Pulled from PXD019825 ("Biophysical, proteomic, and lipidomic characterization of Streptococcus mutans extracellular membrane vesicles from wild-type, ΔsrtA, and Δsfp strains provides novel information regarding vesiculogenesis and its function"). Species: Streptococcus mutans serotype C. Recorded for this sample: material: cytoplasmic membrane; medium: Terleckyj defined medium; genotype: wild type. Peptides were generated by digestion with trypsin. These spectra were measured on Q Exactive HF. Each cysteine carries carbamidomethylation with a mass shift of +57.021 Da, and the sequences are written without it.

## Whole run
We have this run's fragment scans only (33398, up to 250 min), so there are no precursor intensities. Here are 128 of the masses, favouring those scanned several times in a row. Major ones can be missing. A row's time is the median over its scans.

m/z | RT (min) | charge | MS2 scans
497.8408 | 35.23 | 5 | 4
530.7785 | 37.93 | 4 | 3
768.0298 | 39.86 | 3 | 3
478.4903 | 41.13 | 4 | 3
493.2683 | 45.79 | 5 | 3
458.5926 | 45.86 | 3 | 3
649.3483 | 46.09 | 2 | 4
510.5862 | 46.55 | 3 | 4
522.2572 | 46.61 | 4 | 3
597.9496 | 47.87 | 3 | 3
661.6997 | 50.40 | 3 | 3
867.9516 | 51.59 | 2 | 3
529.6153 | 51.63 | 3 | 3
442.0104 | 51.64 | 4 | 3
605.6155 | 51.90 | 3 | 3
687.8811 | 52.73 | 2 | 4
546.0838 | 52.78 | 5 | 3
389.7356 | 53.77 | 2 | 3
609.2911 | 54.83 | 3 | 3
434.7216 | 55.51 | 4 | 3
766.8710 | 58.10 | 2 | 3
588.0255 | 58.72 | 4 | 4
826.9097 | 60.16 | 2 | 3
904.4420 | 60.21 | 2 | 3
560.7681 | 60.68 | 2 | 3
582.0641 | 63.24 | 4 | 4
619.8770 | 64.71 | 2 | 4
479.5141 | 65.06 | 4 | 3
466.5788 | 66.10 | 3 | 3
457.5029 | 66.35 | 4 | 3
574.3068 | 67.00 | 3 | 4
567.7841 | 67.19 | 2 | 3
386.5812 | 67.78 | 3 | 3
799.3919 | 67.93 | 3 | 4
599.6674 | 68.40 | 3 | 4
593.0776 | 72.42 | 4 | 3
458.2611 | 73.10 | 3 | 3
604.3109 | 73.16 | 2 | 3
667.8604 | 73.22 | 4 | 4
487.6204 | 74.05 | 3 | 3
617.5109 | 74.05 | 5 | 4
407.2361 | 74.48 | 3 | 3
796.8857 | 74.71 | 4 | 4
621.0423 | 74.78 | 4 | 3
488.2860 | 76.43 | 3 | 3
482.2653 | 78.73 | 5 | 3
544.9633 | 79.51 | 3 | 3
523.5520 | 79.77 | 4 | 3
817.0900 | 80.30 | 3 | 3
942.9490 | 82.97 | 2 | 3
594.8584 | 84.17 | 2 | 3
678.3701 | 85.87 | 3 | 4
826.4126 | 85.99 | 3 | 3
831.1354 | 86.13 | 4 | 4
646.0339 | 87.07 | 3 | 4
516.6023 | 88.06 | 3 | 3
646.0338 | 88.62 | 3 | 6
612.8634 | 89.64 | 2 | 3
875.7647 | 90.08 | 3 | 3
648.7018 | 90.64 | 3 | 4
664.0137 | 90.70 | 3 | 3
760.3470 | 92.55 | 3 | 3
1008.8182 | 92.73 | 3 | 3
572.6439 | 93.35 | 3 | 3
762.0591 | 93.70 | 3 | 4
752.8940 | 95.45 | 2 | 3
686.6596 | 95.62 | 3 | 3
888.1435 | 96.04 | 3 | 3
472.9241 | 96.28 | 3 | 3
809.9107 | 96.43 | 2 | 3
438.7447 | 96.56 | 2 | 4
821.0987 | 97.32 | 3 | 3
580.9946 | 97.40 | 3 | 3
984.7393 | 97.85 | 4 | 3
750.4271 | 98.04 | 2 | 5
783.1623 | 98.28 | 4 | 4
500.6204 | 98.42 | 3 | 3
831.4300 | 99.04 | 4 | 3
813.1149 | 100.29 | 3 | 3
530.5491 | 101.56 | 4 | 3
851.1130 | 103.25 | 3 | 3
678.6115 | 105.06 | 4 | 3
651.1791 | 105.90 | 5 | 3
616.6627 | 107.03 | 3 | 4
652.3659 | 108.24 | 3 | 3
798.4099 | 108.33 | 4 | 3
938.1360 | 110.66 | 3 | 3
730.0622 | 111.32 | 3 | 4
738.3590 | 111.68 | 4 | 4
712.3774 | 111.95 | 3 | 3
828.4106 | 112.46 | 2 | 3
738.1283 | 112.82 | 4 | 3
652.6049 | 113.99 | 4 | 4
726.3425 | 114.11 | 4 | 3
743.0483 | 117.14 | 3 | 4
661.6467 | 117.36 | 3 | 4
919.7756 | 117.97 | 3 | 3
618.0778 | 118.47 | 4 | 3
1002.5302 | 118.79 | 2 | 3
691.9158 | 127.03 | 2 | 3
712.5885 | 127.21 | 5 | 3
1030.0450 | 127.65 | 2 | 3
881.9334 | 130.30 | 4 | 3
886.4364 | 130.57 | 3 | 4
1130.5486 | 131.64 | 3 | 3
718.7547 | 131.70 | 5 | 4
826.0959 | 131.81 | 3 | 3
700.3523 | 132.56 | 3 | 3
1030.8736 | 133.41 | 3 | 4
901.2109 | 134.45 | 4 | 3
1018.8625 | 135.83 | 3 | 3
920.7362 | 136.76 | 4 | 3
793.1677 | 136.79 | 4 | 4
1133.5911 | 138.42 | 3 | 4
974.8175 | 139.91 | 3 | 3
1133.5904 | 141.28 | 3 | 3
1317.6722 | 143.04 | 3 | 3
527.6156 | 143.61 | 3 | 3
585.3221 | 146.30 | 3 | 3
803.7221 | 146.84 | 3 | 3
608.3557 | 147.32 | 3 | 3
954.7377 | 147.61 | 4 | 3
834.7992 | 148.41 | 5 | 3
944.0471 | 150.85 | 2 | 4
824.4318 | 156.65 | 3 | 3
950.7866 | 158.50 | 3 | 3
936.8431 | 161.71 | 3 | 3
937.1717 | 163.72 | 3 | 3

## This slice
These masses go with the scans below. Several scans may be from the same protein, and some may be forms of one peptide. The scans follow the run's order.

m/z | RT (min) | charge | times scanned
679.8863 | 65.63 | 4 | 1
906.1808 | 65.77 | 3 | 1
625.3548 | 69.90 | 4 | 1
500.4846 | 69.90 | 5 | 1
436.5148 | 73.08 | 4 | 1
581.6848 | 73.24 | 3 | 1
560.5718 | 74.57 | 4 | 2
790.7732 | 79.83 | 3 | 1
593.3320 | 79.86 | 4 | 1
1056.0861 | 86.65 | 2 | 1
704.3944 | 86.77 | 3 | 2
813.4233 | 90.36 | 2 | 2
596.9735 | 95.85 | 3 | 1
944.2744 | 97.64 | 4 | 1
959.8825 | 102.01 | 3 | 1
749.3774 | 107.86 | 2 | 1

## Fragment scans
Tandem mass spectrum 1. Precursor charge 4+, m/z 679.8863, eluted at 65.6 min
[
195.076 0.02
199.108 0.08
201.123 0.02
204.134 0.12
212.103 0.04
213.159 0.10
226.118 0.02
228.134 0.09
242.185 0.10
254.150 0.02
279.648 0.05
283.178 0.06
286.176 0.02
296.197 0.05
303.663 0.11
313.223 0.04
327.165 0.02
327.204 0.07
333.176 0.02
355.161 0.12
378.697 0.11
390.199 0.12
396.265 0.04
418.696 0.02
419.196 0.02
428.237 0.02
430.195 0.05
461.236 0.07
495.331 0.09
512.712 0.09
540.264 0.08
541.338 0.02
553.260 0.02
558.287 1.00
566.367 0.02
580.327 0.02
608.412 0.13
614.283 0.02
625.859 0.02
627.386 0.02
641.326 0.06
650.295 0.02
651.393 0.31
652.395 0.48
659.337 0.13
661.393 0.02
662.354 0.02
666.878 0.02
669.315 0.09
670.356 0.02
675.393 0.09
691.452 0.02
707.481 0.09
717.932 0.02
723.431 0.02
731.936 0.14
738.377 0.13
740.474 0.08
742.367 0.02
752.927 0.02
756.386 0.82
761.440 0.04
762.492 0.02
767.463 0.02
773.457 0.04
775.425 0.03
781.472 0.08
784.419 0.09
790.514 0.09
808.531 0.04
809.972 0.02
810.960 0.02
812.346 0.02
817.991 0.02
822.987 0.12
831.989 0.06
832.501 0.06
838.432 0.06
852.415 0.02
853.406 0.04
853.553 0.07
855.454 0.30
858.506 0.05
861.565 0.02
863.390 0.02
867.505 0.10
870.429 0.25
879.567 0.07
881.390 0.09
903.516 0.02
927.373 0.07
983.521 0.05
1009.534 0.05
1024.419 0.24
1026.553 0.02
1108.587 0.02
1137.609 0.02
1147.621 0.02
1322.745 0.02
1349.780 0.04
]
Ranking:
  IKAVEENAPGKLVLVTAINPTPAGEGK (confidence 99%)
From: Formate--tetrahydrofolate ligase (fhs, Q59925)
Fragment ions: PT internal (199.108), VT internal (201.123), y2 (204.134), NP internal (212.103), LV internal (213.159), APG internal (226.118), IN internal (228.134), b2 (242.185), y6²⁺ (279.648), PGK internal (283.178), TAI internal (286.176), b3-NH3 (296.197), b3 (313.223), TPAG internal (327.165), y3 (333.176), PAGE internal (355.161), y8²⁺ (378.697), y4 (390.199), b8²⁺ (428.237), y5 (461.236), PGKLV internal (495.331), b5 (541.338), PTPAGE internal (553.260), y6 (558.287), PGKLVL internal (608.412), b12²⁺ (625.859), y7-H2O (641.326), y7 (659.337), b13-NH3²⁺ (666.878), b13²⁺ (675.393), b14-NH3²⁺ (723.431), b14²⁺ (731.936), y8-H2O (738.377), y8 (756.386), b15²⁺ (781.472), b7 (784.419), b16-H2O²⁺ (822.987), b16²⁺ (831.989), b8-NH3 (838.432), y9-H2O (852.415), y9-NH3 (853.406), b8 (855.454), b17-H2O²⁺ (858.506), b17²⁺ (867.505), y9 (870.429), y10 (983.521), b10 (1009.534), b11 (1137.609), b13 (1349.780)
Another precursor seems to contribute: VKNITAILYPDDSNYEGK, charge 3, m/z 680.68; its peaks: b6 (627.386), y7 (812.346), b8 (853.553), y8 (927.373), y9 (1024.419)

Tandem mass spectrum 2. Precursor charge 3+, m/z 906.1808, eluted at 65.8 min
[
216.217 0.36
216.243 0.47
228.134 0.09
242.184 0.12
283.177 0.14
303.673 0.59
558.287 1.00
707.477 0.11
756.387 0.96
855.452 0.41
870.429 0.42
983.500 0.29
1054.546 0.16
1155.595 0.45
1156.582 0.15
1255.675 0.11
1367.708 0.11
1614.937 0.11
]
Same neutral mass as scan 1, at another charge and at about the same time. Recurring here: scan 1's b2, b8, y6, y8, y9 and y10.
Ranking:
  IKAVEENAPGKLVLVTAINPTPAGEGK (confidence 90%)
From: Formate--tetrahydrofolate ligase (fhs, Q59925)
Fragment ions: IN internal (228.134), b2 (242.184), PGK internal (283.177), y6 (558.287), y8 (756.387), b8 (855.452), y9 (870.429), y10 (983.500), y11 (1054.546), y12 (1155.595)

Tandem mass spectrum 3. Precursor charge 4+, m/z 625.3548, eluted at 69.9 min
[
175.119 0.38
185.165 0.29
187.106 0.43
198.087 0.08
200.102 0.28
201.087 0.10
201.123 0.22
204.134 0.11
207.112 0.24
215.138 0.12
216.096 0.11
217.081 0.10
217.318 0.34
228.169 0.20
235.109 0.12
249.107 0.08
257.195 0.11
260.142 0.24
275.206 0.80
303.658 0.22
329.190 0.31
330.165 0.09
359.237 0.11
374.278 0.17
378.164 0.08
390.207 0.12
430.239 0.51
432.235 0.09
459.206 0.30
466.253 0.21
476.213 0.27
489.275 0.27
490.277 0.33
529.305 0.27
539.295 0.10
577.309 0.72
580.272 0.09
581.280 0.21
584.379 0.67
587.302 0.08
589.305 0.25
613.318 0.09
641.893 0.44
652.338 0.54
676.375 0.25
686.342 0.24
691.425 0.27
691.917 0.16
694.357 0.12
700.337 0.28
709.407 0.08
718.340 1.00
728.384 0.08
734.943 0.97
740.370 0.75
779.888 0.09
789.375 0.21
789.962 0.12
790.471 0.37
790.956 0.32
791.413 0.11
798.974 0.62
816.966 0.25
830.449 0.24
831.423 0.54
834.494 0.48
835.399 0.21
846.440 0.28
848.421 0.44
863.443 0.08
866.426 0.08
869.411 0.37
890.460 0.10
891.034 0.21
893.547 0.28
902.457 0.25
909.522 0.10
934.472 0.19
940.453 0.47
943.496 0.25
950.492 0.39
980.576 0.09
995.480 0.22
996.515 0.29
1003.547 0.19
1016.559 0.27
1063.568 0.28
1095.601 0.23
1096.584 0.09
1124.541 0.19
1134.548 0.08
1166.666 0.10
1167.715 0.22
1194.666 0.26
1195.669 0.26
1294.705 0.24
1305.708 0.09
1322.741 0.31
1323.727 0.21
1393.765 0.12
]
Ranking:
  MKTDIEIAQSVDLRPITNVVKK (confidence 99%)
From: Formate--tetrahydrofolate ligase (fhs, Q59925)
Fragment ions: y2-H2O (257.195), b2 (260.142), y2 (275.206), TDI internal (330.165), y3 (374.278), TDIE internal (459.206), b4 (476.213), y10²⁺ (584.379), b5 (589.305), y11²⁺ (641.893), y12²⁺ (691.425), b6-H2O (700.337), b6 (718.340), y13²⁺ (734.943), y14-H2O²⁺ (789.962), y14-NH3²⁺ (790.471), y14²⁺ (798.974), b7 (831.423), y15²⁺ (834.494), y16²⁺ (891.034), b8 (902.457)

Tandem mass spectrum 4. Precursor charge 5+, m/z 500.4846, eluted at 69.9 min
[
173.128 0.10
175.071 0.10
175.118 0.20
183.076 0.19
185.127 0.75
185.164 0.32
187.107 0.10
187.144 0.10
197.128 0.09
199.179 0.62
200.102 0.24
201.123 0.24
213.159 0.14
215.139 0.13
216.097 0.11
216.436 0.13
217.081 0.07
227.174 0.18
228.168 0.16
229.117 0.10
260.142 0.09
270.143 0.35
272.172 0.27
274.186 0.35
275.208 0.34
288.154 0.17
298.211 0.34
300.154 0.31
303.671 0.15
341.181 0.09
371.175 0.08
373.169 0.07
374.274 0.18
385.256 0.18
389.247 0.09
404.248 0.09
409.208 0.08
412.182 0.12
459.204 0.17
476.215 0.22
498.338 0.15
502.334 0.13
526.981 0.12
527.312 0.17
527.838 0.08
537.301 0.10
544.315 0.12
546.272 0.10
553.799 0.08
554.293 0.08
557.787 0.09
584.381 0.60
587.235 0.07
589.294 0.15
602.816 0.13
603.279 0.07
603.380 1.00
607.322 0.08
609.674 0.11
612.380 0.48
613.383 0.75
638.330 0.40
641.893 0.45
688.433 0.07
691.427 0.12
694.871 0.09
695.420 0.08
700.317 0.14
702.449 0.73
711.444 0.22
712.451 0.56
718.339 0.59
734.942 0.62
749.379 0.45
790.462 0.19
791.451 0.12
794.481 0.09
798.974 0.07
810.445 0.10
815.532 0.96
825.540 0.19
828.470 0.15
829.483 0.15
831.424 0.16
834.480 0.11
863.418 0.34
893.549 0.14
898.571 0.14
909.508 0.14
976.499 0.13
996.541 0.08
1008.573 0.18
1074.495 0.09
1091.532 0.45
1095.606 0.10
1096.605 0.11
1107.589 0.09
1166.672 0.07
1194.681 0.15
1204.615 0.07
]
Same neutral mass as scan 3, in a different charge state and at about the same time. Recurring here: scan 3's b7, y2, y3, y10²⁺, y11²⁺, y12²⁺, y13²⁺ and y14²⁺.
Ranking:
  MKTDIEIAQSVDLRPITNVVKK (confidence 99%)
From: Formate--tetrahydrofolate ligase (fhs, Q59925)
Fragment ions: b2 (260.142), y2 (275.208), y3 (374.274), b4 (476.215), y9²⁺ (527.838), y10²⁺ (584.381), b5 (589.294), y11²⁺ (641.893), y6 (688.433), y12²⁺ (691.427), b6 (718.339), y13²⁺ (734.942), y14-NH3²⁺ (790.462), y14²⁺ (798.974), b7 (831.424), y8 (898.571)

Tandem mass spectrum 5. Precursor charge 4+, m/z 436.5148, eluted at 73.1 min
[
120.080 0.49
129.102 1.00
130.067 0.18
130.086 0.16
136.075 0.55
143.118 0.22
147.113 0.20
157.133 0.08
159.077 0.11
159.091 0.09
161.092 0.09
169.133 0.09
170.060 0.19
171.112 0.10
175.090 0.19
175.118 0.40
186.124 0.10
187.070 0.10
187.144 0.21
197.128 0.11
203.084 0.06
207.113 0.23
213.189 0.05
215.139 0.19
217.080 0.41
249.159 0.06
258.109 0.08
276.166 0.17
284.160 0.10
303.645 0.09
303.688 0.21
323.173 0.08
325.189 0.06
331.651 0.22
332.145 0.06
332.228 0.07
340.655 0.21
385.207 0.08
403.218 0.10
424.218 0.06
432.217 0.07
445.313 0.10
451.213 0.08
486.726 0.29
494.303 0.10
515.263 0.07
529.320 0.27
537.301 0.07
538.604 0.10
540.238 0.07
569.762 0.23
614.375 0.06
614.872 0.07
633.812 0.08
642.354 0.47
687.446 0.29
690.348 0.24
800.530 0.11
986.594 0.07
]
Ranking:
  STITIGLADALNKIGKK (confidence 99%)
From: Formate--tetrahydrofolate ligase (fhs, Q59925)
Fragment ions: y1-H2O (129.102), y1-NH3 (130.086), y1 (147.113), a2 (161.092), b3-H2O (284.160), y3 (332.228), b4-H2O (385.207), b4 (403.218), y4 (445.313), y10²⁺ (529.320), y12²⁺ (614.375), y12²⁺ 13C (614.872), y6 (687.446), y7 (800.530), y9 (986.594)

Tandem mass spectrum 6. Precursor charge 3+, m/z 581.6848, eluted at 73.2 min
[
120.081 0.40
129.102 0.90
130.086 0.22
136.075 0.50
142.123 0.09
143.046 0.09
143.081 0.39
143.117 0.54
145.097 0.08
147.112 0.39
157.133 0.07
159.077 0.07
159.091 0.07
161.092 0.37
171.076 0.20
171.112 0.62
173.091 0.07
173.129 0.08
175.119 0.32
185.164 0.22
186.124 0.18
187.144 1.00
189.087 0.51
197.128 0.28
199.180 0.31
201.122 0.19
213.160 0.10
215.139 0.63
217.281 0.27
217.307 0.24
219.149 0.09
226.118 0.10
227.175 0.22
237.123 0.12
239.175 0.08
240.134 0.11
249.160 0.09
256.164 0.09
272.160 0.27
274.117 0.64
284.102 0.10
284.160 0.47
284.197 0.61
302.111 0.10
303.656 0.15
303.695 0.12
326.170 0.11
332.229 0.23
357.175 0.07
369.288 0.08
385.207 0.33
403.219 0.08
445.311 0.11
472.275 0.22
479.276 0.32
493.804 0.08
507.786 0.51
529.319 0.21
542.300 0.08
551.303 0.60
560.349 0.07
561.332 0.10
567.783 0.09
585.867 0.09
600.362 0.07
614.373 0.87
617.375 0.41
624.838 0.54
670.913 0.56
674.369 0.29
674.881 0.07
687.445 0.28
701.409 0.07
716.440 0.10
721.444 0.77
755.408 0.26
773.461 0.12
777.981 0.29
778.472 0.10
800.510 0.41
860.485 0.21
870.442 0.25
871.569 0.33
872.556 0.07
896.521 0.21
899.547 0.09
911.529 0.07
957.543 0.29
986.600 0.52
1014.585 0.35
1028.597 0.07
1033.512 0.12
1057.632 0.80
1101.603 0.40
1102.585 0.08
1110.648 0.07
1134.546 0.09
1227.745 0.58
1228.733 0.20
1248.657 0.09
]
The same neutral mass as scan 5, in a different charge state and at about the same time. Shared peaks include scan 5's b4, y1, y3, y4, y6, y9, y10²⁺ and y12²⁺.
Ranking:
  STITIGLADALNKIGKK (confidence 99%)
From: Formate--tetrahydrofolate ligase (fhs, Q59925)
Fragment ions: y1-H2O (129.102), y1-NH3 (130.086), y1 (147.112), a2 (161.092), b2-H2O (171.076), b2 (189.087), TIG internal (272.160), b3-H2O (284.160), y3 (332.229), GLAD internal (357.175), b4-H2O (385.207), b4 (403.219), y4 (445.311), y9²⁺ (493.804), y10²⁺ (529.319), y11²⁺ (585.867), y12²⁺ (614.373), y13²⁺ (670.913), y6 (687.445), y14²⁺ (721.444), y15²⁺ (777.981), y8 (871.569), y9 (986.600), y10 (1057.632), y12 (1227.745)
Another precursor seems to contribute: GLLIVFSGPSGVGKGTVR, charge 3, m/z 582.01; its peaks: b2 (171.112), y1 (175.119), b3 (284.197), y5 (560.349), y6 (617.375), y7 (716.440), y8 (773.461), y10 (957.543), y12 (1101.603)

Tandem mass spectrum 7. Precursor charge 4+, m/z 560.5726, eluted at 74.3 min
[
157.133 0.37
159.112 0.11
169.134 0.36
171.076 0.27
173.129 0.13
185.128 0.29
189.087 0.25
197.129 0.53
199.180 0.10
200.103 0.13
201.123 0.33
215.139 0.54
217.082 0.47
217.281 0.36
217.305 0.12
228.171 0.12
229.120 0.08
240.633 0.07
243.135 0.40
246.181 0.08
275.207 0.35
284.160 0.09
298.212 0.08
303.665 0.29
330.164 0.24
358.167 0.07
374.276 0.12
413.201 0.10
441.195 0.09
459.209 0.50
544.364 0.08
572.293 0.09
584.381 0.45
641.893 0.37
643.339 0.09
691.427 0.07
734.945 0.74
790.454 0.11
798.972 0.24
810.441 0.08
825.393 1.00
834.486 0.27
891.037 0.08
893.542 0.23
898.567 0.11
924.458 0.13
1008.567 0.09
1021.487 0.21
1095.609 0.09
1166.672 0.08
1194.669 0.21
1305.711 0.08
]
Against scan 4, the neutral mass is about 259.13 Da lighter. Recurring here: that scan's y2, y3, y8, y10²⁺, y11²⁺, y12²⁺, y13²⁺ and y14²⁺. Shifted by that mass: that scan's b5 to 330.164 (b3 here), b6 to 459.209 (b4 here), b7 to 572.293 (b5 here).
Ranking:
  TDIEIAQSVDLRPITNVVKK (confidence 99%)
From: Formate--tetrahydrofolate ligase (fhs, Q59925)
Fragment ions: a2 (189.087), b2 (217.082), y2 (275.207), b3 (330.164), y3 (374.276), b4-H2O (441.195), b4 (459.209), b5 (572.293), y10²⁺ (584.381), y11²⁺ (641.893), b6 (643.339), y12²⁺ (691.427), y13²⁺ (734.945), y14-NH3²⁺ (790.454), y14²⁺ (798.972), y15²⁺ (834.486), y16²⁺ (891.037), y8 (898.567)

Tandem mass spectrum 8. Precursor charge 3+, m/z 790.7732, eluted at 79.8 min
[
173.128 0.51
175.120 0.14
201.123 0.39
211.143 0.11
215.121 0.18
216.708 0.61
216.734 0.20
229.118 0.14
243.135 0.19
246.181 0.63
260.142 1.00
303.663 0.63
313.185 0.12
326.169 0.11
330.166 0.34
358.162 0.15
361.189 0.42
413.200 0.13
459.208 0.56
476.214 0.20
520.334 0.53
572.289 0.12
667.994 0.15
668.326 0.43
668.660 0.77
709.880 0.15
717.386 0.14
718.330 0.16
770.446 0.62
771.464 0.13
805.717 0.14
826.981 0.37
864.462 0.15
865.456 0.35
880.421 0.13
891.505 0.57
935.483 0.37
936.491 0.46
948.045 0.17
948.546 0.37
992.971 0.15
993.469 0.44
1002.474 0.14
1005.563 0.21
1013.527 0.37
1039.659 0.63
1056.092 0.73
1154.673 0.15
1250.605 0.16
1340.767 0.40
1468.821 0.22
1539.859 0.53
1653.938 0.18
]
Relative to scan 4, the neutral mass is about 128.09 Da lighter. Shared peaks include scan 4's b2, b4 and b6. Moved by the same mass, divided by the ion's charge: that scan's y3 to 246.181 (y2 here), y10²⁺ to 520.334 (y9²⁺ here).
Ranking:
  MKTDIEIAQSVDLRPITNVVK (confidence 99%)
From: Formate--tetrahydrofolate ligase (fhs, Q59925)
Fragment ions: y3²⁺ (173.128), DI-CO internal (201.123), PI internal (211.143), DI internal (229.118), IE internal (243.135), y2 (246.181), b2 (260.142), IAQ internal (313.185), TDI internal (330.166), DIE internal (358.162), b3 (361.189), TDIE internal (459.208), b4 (476.214), y9²⁺ (520.334), b6 (718.330), y14²⁺ (770.446), y15²⁺ (826.981), y16²⁺ (891.505), y17²⁺ (948.045), y17²⁺ 13C (948.546), y18²⁺ (1005.563), b18²⁺ (1013.527), y9 (1039.659), y19²⁺ (1056.092), y10 (1154.673), y12 (1340.767), y13 (1468.821), y14 (1539.859)

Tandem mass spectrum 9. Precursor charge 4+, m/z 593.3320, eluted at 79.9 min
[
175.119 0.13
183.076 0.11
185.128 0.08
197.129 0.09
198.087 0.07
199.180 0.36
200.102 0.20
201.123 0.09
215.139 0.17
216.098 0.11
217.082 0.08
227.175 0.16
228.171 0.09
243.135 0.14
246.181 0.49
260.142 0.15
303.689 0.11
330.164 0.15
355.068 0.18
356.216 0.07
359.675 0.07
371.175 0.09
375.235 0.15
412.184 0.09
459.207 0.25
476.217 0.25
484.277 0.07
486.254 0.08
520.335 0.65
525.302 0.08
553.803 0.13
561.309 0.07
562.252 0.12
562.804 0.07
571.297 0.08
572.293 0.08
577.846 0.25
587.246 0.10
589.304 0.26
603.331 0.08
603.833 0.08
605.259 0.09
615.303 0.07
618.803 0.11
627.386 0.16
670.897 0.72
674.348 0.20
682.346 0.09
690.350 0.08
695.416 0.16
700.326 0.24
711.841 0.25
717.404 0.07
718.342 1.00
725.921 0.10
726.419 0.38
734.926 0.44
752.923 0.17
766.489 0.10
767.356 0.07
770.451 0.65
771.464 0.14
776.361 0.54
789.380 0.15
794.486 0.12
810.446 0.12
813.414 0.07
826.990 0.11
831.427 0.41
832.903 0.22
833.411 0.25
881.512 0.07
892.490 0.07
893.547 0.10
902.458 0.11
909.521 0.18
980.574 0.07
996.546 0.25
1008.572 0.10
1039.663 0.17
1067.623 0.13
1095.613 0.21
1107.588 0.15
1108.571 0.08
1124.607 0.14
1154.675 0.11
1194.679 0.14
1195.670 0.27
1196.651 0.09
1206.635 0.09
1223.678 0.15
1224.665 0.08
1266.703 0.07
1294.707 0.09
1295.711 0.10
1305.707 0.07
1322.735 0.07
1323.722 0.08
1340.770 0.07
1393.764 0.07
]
The same neutral mass as scan 8, in a different charge state and at about the same time. Recurring here: scan 8's b4, b6, y2, y9, y9²⁺, y10, y14²⁺ and y15²⁺.
Ranking:
  MKTDIEIAQSVDLRPITNVVK (confidence 99%)
From: Formate--tetrahydrofolate ligase (fhs, Q59925)
Fragment ions: IA internal (185.128), IT-H2O internal (197.129), QS-H2O internal (198.087), AQ internal (200.102), IT internal (215.139), QS internal (216.098), TD internal (217.082), y2-H2O (228.171), IE internal (243.135), y2 (246.181), b2 (260.142), TDI internal (330.164), IEI internal (356.216), b6²⁺ (359.675), TDIE internal (459.207), b4 (476.217), y9²⁺ (520.335), PITNV internal (525.302), a5 (561.309), b5-H2O (571.297), y10²⁺ (577.846), b5 (589.304), y11²⁺ (627.386), y12²⁺ (670.897), a6 (690.350), b6-H2O (700.326), b6 (718.342), y13-H2O²⁺ (725.921), y13-NH3²⁺ (726.419), y13²⁺ (734.926), y14²⁺ (770.451), b7-H2O (813.414), y15²⁺ (826.990), b7 (831.427), b8 (902.458), y9 (1039.663), y10 (1154.675)

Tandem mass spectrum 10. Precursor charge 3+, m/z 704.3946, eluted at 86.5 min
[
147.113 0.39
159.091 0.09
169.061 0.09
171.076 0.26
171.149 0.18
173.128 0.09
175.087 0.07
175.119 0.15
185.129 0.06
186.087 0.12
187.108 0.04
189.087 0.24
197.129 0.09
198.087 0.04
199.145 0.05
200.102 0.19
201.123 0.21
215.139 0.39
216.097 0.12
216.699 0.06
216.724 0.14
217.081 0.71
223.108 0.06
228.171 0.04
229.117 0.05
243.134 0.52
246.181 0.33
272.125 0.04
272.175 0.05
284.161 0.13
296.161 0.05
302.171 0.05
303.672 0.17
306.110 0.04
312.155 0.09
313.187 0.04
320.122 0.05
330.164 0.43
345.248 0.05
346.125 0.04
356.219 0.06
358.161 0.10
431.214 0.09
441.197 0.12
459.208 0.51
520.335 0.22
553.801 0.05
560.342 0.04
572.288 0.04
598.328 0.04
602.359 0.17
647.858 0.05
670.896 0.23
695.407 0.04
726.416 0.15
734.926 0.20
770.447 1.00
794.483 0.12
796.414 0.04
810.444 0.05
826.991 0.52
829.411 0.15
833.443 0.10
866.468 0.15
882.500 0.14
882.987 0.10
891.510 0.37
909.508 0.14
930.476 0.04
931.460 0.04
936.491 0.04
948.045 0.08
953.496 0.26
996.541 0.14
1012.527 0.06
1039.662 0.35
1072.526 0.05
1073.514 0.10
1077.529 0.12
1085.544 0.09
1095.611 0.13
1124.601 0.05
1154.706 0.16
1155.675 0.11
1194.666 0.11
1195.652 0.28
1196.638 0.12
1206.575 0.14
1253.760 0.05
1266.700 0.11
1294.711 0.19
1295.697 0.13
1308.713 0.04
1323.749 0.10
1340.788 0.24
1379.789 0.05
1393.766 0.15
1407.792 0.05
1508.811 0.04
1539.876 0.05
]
Against scan 7, this peptide measures about 128.10 Da lighter. Shared peaks include scan 7's b2, b3, b4 and b5. Shifted by that mass, divided by the ion's charge: that scan's y2 to 147.113 (y1 here), y3 to 246.181 (y2 here), y10²⁺ to 520.335 (y9²⁺ here), y13²⁺ to 670.896 (y12²⁺ here), y14²⁺ to 734.926 (y13²⁺ here).
Ranking:
  TDIEIAQSVDLRPITNVVK (confidence 99%)
From: Formate--tetrahydrofolate ligase (fhs, Q59925)
Fragment ions: y1 (147.113), VV-CO internal (171.149), y3²⁺ (173.128), IA internal (185.129), SV internal (187.108), a2 (189.087), IT-H2O internal (197.129), QS-H2O internal (198.087), VV internal (199.145), AQ internal (200.102), DI-CO internal (201.123), IT internal (215.139), QS internal (216.097), b2 (217.081), y2-H2O (228.171), DI internal (229.117), IE internal (243.134), y2 (246.181), a3 (302.171), b3-H2O (312.155), IAQ internal (313.187), b3 (330.164), y3 (345.248), IEI internal (356.219), DIE internal (358.161), a4 (431.214), b4-H2O (441.197), b4 (459.208), y9²⁺ (520.335), y5 (560.342), b5 (572.288), y12²⁺ (670.896), y13-NH3²⁺ (726.416), y13²⁺ (734.926), y14²⁺ (770.447), y15²⁺ (826.991), y16-H2O²⁺ (882.500), y16-NH3²⁺ (882.987), y16²⁺ (891.510), y17²⁺ (948.045), y9 (1039.662), b10 (1072.526), y11 (1253.760), y12-NH3 (1323.749), y12 (1340.788), y14 (1539.876)

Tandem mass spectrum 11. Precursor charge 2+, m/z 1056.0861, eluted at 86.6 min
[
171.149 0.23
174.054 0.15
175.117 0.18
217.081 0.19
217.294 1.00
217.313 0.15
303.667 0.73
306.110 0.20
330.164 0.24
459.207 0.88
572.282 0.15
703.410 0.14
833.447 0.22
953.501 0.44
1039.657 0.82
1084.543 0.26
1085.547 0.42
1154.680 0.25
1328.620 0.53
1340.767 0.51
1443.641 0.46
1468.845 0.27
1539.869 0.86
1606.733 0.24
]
Same neutral mass as scan 10, at another charge and at about the same time. Shared peaks include scan 10's b2, b3, b4, b5, y9, y12 and y14.
Ranking:
  TDIEIAQSVDLRPITNVVK (confidence 90%)
From: Formate--tetrahydrofolate ligase (fhs, Q59925)
Fragment ions: b2 (217.081), b3 (330.164), b4 (459.207), b5 (572.282), y9 (1039.657), y10 (1154.680), y12 (1340.767), y13 (1468.845), y14 (1539.869)

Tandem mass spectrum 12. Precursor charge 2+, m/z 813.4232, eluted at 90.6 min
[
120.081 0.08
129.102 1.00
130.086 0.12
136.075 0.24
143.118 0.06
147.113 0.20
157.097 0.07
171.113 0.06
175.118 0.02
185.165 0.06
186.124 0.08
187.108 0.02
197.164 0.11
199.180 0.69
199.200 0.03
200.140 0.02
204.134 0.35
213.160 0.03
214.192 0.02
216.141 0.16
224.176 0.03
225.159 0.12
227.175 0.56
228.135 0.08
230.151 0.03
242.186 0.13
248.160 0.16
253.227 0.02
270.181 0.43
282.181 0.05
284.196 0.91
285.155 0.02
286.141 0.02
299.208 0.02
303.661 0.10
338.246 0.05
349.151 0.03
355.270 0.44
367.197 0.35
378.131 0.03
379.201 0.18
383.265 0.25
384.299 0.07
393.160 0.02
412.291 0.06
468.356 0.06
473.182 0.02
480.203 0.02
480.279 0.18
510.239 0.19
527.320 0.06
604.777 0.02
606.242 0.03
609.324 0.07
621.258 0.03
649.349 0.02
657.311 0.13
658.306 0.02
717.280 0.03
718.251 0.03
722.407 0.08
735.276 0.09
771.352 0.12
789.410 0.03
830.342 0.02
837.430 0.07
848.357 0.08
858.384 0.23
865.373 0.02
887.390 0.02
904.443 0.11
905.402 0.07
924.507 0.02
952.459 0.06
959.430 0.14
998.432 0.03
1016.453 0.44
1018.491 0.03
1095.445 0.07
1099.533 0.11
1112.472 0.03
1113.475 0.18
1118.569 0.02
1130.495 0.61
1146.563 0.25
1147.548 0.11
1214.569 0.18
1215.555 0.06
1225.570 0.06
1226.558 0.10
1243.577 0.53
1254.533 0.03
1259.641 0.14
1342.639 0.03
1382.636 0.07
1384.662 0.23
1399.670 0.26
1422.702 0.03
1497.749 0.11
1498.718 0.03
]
Ranking:
  KLGIDFDDLELYGK (confidence 99%)
From: a variant or close relative of Formate--tetrahydrofolate ligase (fhs, Q59925)
Fragment ions: Imm-F (120.081), y1-H2O (129.102), y1-NH3 (130.086), Imm-Y (136.075), y1 (147.113), y2-H2O (186.124), y2-NH3 (187.108), y2 (204.134), a2 (214.192), b2-H2O (224.176), b2-NH3 (225.159), b2 (242.186), b3-NH3 (282.181), GID internal (286.141), b3 (299.208), y3 (367.197), DFD internal (378.131), a4 (384.299), b4 (412.291), y4 (480.279), b5 (527.320), y5 (609.324), y6 (722.407), b7 (789.410), y7 (837.430), b8 (904.443), y8 (952.459), y9 (1099.533), a10 (1118.569), b10 (1146.563), y10 (1214.569), b11 (1259.641), y12 (1384.662), b12 (1422.702), y13 (1497.749)
Another precursor seems to contribute: ILGVLNGTSNFMMTK, charge 2, m/z 813.42; its peaks: b2 (227.175), y2 (248.160), b3 (284.196), y3 (379.201), b4 (383.265), y4 (510.239), y5 (657.311), y6 (771.352), y7 (858.384), y8 (959.430), y9 (1016.453), y10 (1130.495), y11 (1243.577), y12 (1342.639), y13 (1399.670)

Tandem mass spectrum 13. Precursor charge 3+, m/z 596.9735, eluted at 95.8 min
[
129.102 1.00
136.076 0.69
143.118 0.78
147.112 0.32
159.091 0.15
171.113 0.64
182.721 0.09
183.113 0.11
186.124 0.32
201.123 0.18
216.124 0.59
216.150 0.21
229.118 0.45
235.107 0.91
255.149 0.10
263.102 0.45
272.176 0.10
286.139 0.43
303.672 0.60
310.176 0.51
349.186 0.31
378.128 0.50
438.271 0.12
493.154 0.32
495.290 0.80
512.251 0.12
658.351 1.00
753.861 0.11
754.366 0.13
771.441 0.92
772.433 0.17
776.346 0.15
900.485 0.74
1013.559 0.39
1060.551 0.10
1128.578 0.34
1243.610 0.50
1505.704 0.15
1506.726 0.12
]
Ranking:
  LGIDFDDLELYGKYK (confidence 99%)
From: a variant or close relative of Formate--tetrahydrofolate ligase (fhs, Q59925)
Fragment ions: y1-H2O (129.102), Imm-Y (136.076), a2 (143.118), y1 (147.112), b2 (171.113), GK internal (186.124), ID-CO internal (201.123), ID internal (229.118), DF-CO internal (235.107), DF internal (263.102), GID internal (286.139), y2 (310.176), YGK internal (349.186), DFD internal (378.128), y3 (438.271), DFDD internal (493.154), y4 (495.290), YGKY internal (512.251), y5 (658.351), y6 (771.441), b7 (776.346), y7 (900.485), y8 (1013.559), y9 (1128.578), y10 (1243.610), y12 (1505.704)

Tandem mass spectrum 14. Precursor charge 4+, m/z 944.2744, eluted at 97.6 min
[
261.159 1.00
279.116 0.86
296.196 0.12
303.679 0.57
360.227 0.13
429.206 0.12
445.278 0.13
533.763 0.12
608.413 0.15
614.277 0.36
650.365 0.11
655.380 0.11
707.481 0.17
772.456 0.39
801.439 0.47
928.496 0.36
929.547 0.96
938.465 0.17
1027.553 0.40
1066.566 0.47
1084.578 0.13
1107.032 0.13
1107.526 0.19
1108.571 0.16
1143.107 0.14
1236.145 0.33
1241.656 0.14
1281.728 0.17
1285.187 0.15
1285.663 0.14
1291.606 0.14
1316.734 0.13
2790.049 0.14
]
Ranking:
  AVEENAPGKLVLVTAINPTPAGEGKSTITIGLADALNK isolated at M+1 (confidence 60%)
From: Formate--tetrahydrofolate ligase (fhs, Q59925), if the peptide is right
Fragment ions: y2 (261.159), b4 (429.206), y4 (445.278), PGKLVL internal (608.413), b6 (614.277), y13-NH3²⁺ (650.365), y8 (801.439), y19²⁺ (928.496), y21²⁺ (1027.553), y22²⁺ (1084.578), y13 (1316.734)

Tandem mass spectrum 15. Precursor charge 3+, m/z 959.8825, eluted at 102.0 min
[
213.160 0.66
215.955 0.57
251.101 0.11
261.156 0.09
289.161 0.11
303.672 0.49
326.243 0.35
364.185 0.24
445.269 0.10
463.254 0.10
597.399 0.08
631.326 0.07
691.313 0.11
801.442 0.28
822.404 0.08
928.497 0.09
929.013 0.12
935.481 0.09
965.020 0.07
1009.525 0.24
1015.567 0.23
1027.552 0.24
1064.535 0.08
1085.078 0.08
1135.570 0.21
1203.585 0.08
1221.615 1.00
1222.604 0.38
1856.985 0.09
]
Ranking:
  LVLVTAINPTPAGEGKSTITIGLADALNK (confidence 90%)
From: Formate--tetrahydrofolate ligase (fhs, Q59925)
Fragment ions: b2 (213.160), y2 (261.156), b3 (326.243), y4 (445.269), b6 (597.399), y6 (631.326), y8 (801.442), y19²⁺ (928.497), y10 (1015.567), y21²⁺ (1027.552)

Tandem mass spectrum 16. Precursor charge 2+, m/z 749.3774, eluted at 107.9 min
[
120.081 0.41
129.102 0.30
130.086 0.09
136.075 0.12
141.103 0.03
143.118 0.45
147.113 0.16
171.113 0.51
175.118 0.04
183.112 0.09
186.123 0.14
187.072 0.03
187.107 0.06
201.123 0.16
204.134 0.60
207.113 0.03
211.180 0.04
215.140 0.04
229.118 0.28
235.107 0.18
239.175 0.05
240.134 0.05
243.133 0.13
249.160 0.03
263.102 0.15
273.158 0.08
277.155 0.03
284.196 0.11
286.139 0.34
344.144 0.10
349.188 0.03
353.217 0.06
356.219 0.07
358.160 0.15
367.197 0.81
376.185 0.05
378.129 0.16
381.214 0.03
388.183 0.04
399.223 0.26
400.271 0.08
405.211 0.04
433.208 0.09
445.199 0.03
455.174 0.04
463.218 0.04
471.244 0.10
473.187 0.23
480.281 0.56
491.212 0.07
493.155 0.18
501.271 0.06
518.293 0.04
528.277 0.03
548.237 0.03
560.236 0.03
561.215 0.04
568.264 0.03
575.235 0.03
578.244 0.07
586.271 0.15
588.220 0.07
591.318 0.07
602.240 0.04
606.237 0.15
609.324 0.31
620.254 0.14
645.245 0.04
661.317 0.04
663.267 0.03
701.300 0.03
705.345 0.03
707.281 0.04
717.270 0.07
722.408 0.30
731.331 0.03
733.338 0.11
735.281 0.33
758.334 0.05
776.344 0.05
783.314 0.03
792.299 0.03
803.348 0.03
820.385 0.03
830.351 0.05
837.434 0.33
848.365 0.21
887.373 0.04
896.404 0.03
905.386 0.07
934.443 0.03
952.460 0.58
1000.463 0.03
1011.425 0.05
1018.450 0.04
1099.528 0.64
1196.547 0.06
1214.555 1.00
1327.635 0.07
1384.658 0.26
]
Against scan 12, the neutral mass is about 128.09 Da lighter. The peaks in common include scan 12's y4, y5, y6, y7, y8, y9, y10 and y12. Shifted by that mass: scan 12's b3 to 171.113 (b2 here), b4 to 284.196 (b3 here), b5 to 399.223 (b4 here), b7 to 661.317 (b6 here), b8 to 776.344 (b7 here).
Ranking:
  LGIDFDDLELYGK (confidence 99%)
From: a variant or close relative of Formate--tetrahydrofolate ligase (fhs, Q59925)
Fragment ions: Imm-F (120.081), y1-H2O (129.102), y1-NH3 (130.086), Imm-Y (136.075), a2 (143.118), y1 (147.113), b2 (171.113), y2-H2O (186.123), y2-NH3 (187.107), ID-CO internal (201.123), y2 (204.134), LE-CO internal (215.140), ID internal (229.118), DF-CO internal (235.107), LE internal (243.133), LY-CO internal (249.160), DF internal (263.102), LY internal (277.155), b3 (284.196), GID internal (286.139), DDL internal (344.144), y3-H2O (349.188), LEL internal (356.219), DLE internal (358.160), y3 (367.197), IDF internal (376.185), DFD internal (378.129), b4-H2O (381.214), b4 (399.223), GIDF internal (433.208), ELYG internal (463.218), DLEL internal (471.244), DDLE internal (473.187), y4 (480.281), IDFD internal (491.212), DFDD internal (493.155), b5-H2O (528.277), y5-H2O (591.318), y5 (609.324), b6 (661.317), y6 (722.408), b7-H2O (758.334), b7 (776.344), y7 (837.434), y8-H2O (934.443), y8 (952.460), b9-H2O (1000.463), y9 (1099.528), y10-H2O (1196.547), y10 (1214.555), y11 (1327.635), y12 (1384.658)

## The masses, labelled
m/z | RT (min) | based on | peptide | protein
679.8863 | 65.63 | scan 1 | IKAVEENAPGKLVLVTAINPTPAGEGK | fhs
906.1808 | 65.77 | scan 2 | IKAVEENAPGKLVLVTAINPTPAGEGK | fhs
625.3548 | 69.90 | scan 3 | MKTDIEIAQSVDLRPITNVVKK | fhs
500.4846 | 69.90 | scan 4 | MKTDIEIAQSVDLRPITNVVKK | fhs
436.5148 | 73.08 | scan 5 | STITIGLADALNKIGKK | fhs
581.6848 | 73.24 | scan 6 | STITIGLADALNKIGKK | fhs
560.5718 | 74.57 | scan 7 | TDIEIAQSVDLRPITNVVKK | fhs
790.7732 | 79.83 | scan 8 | MKTDIEIAQSVDLRPITNVVK | fhs
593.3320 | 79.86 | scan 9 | MKTDIEIAQSVDLRPITNVVK | fhs
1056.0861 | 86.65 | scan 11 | TDIEIAQSVDLRPITNVVK | fhs
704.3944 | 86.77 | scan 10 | TDIEIAQSVDLRPITNVVK | fhs
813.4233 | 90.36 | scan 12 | KLGIDFDDLELYGK | a variant or close relative of fhs
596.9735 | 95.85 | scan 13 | LGIDFDDLELYGKYK | a variant or close relative of fhs
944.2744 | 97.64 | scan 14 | AVEENAPGKLVLVTAINPTPAGEGKSTITIGLADALNK isolated at M+1 (uncertain) | fhs, if the peptide is right
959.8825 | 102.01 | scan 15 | LVLVTAINPTPAGEGKSTITIGLADALNK | fhs
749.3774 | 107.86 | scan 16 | LGIDFDDLELYGK | a variant or close relative of fhs

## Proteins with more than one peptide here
- Scans 1, 2, 3, 4, 5, 6, 7, 8, 9, 10, 11, 12, 13, 15 and 16: 10 peptides of Formate--tetrahydrofolate ligase (fhs, Q59925) or of its close relatives. Scan 14 may belong here too.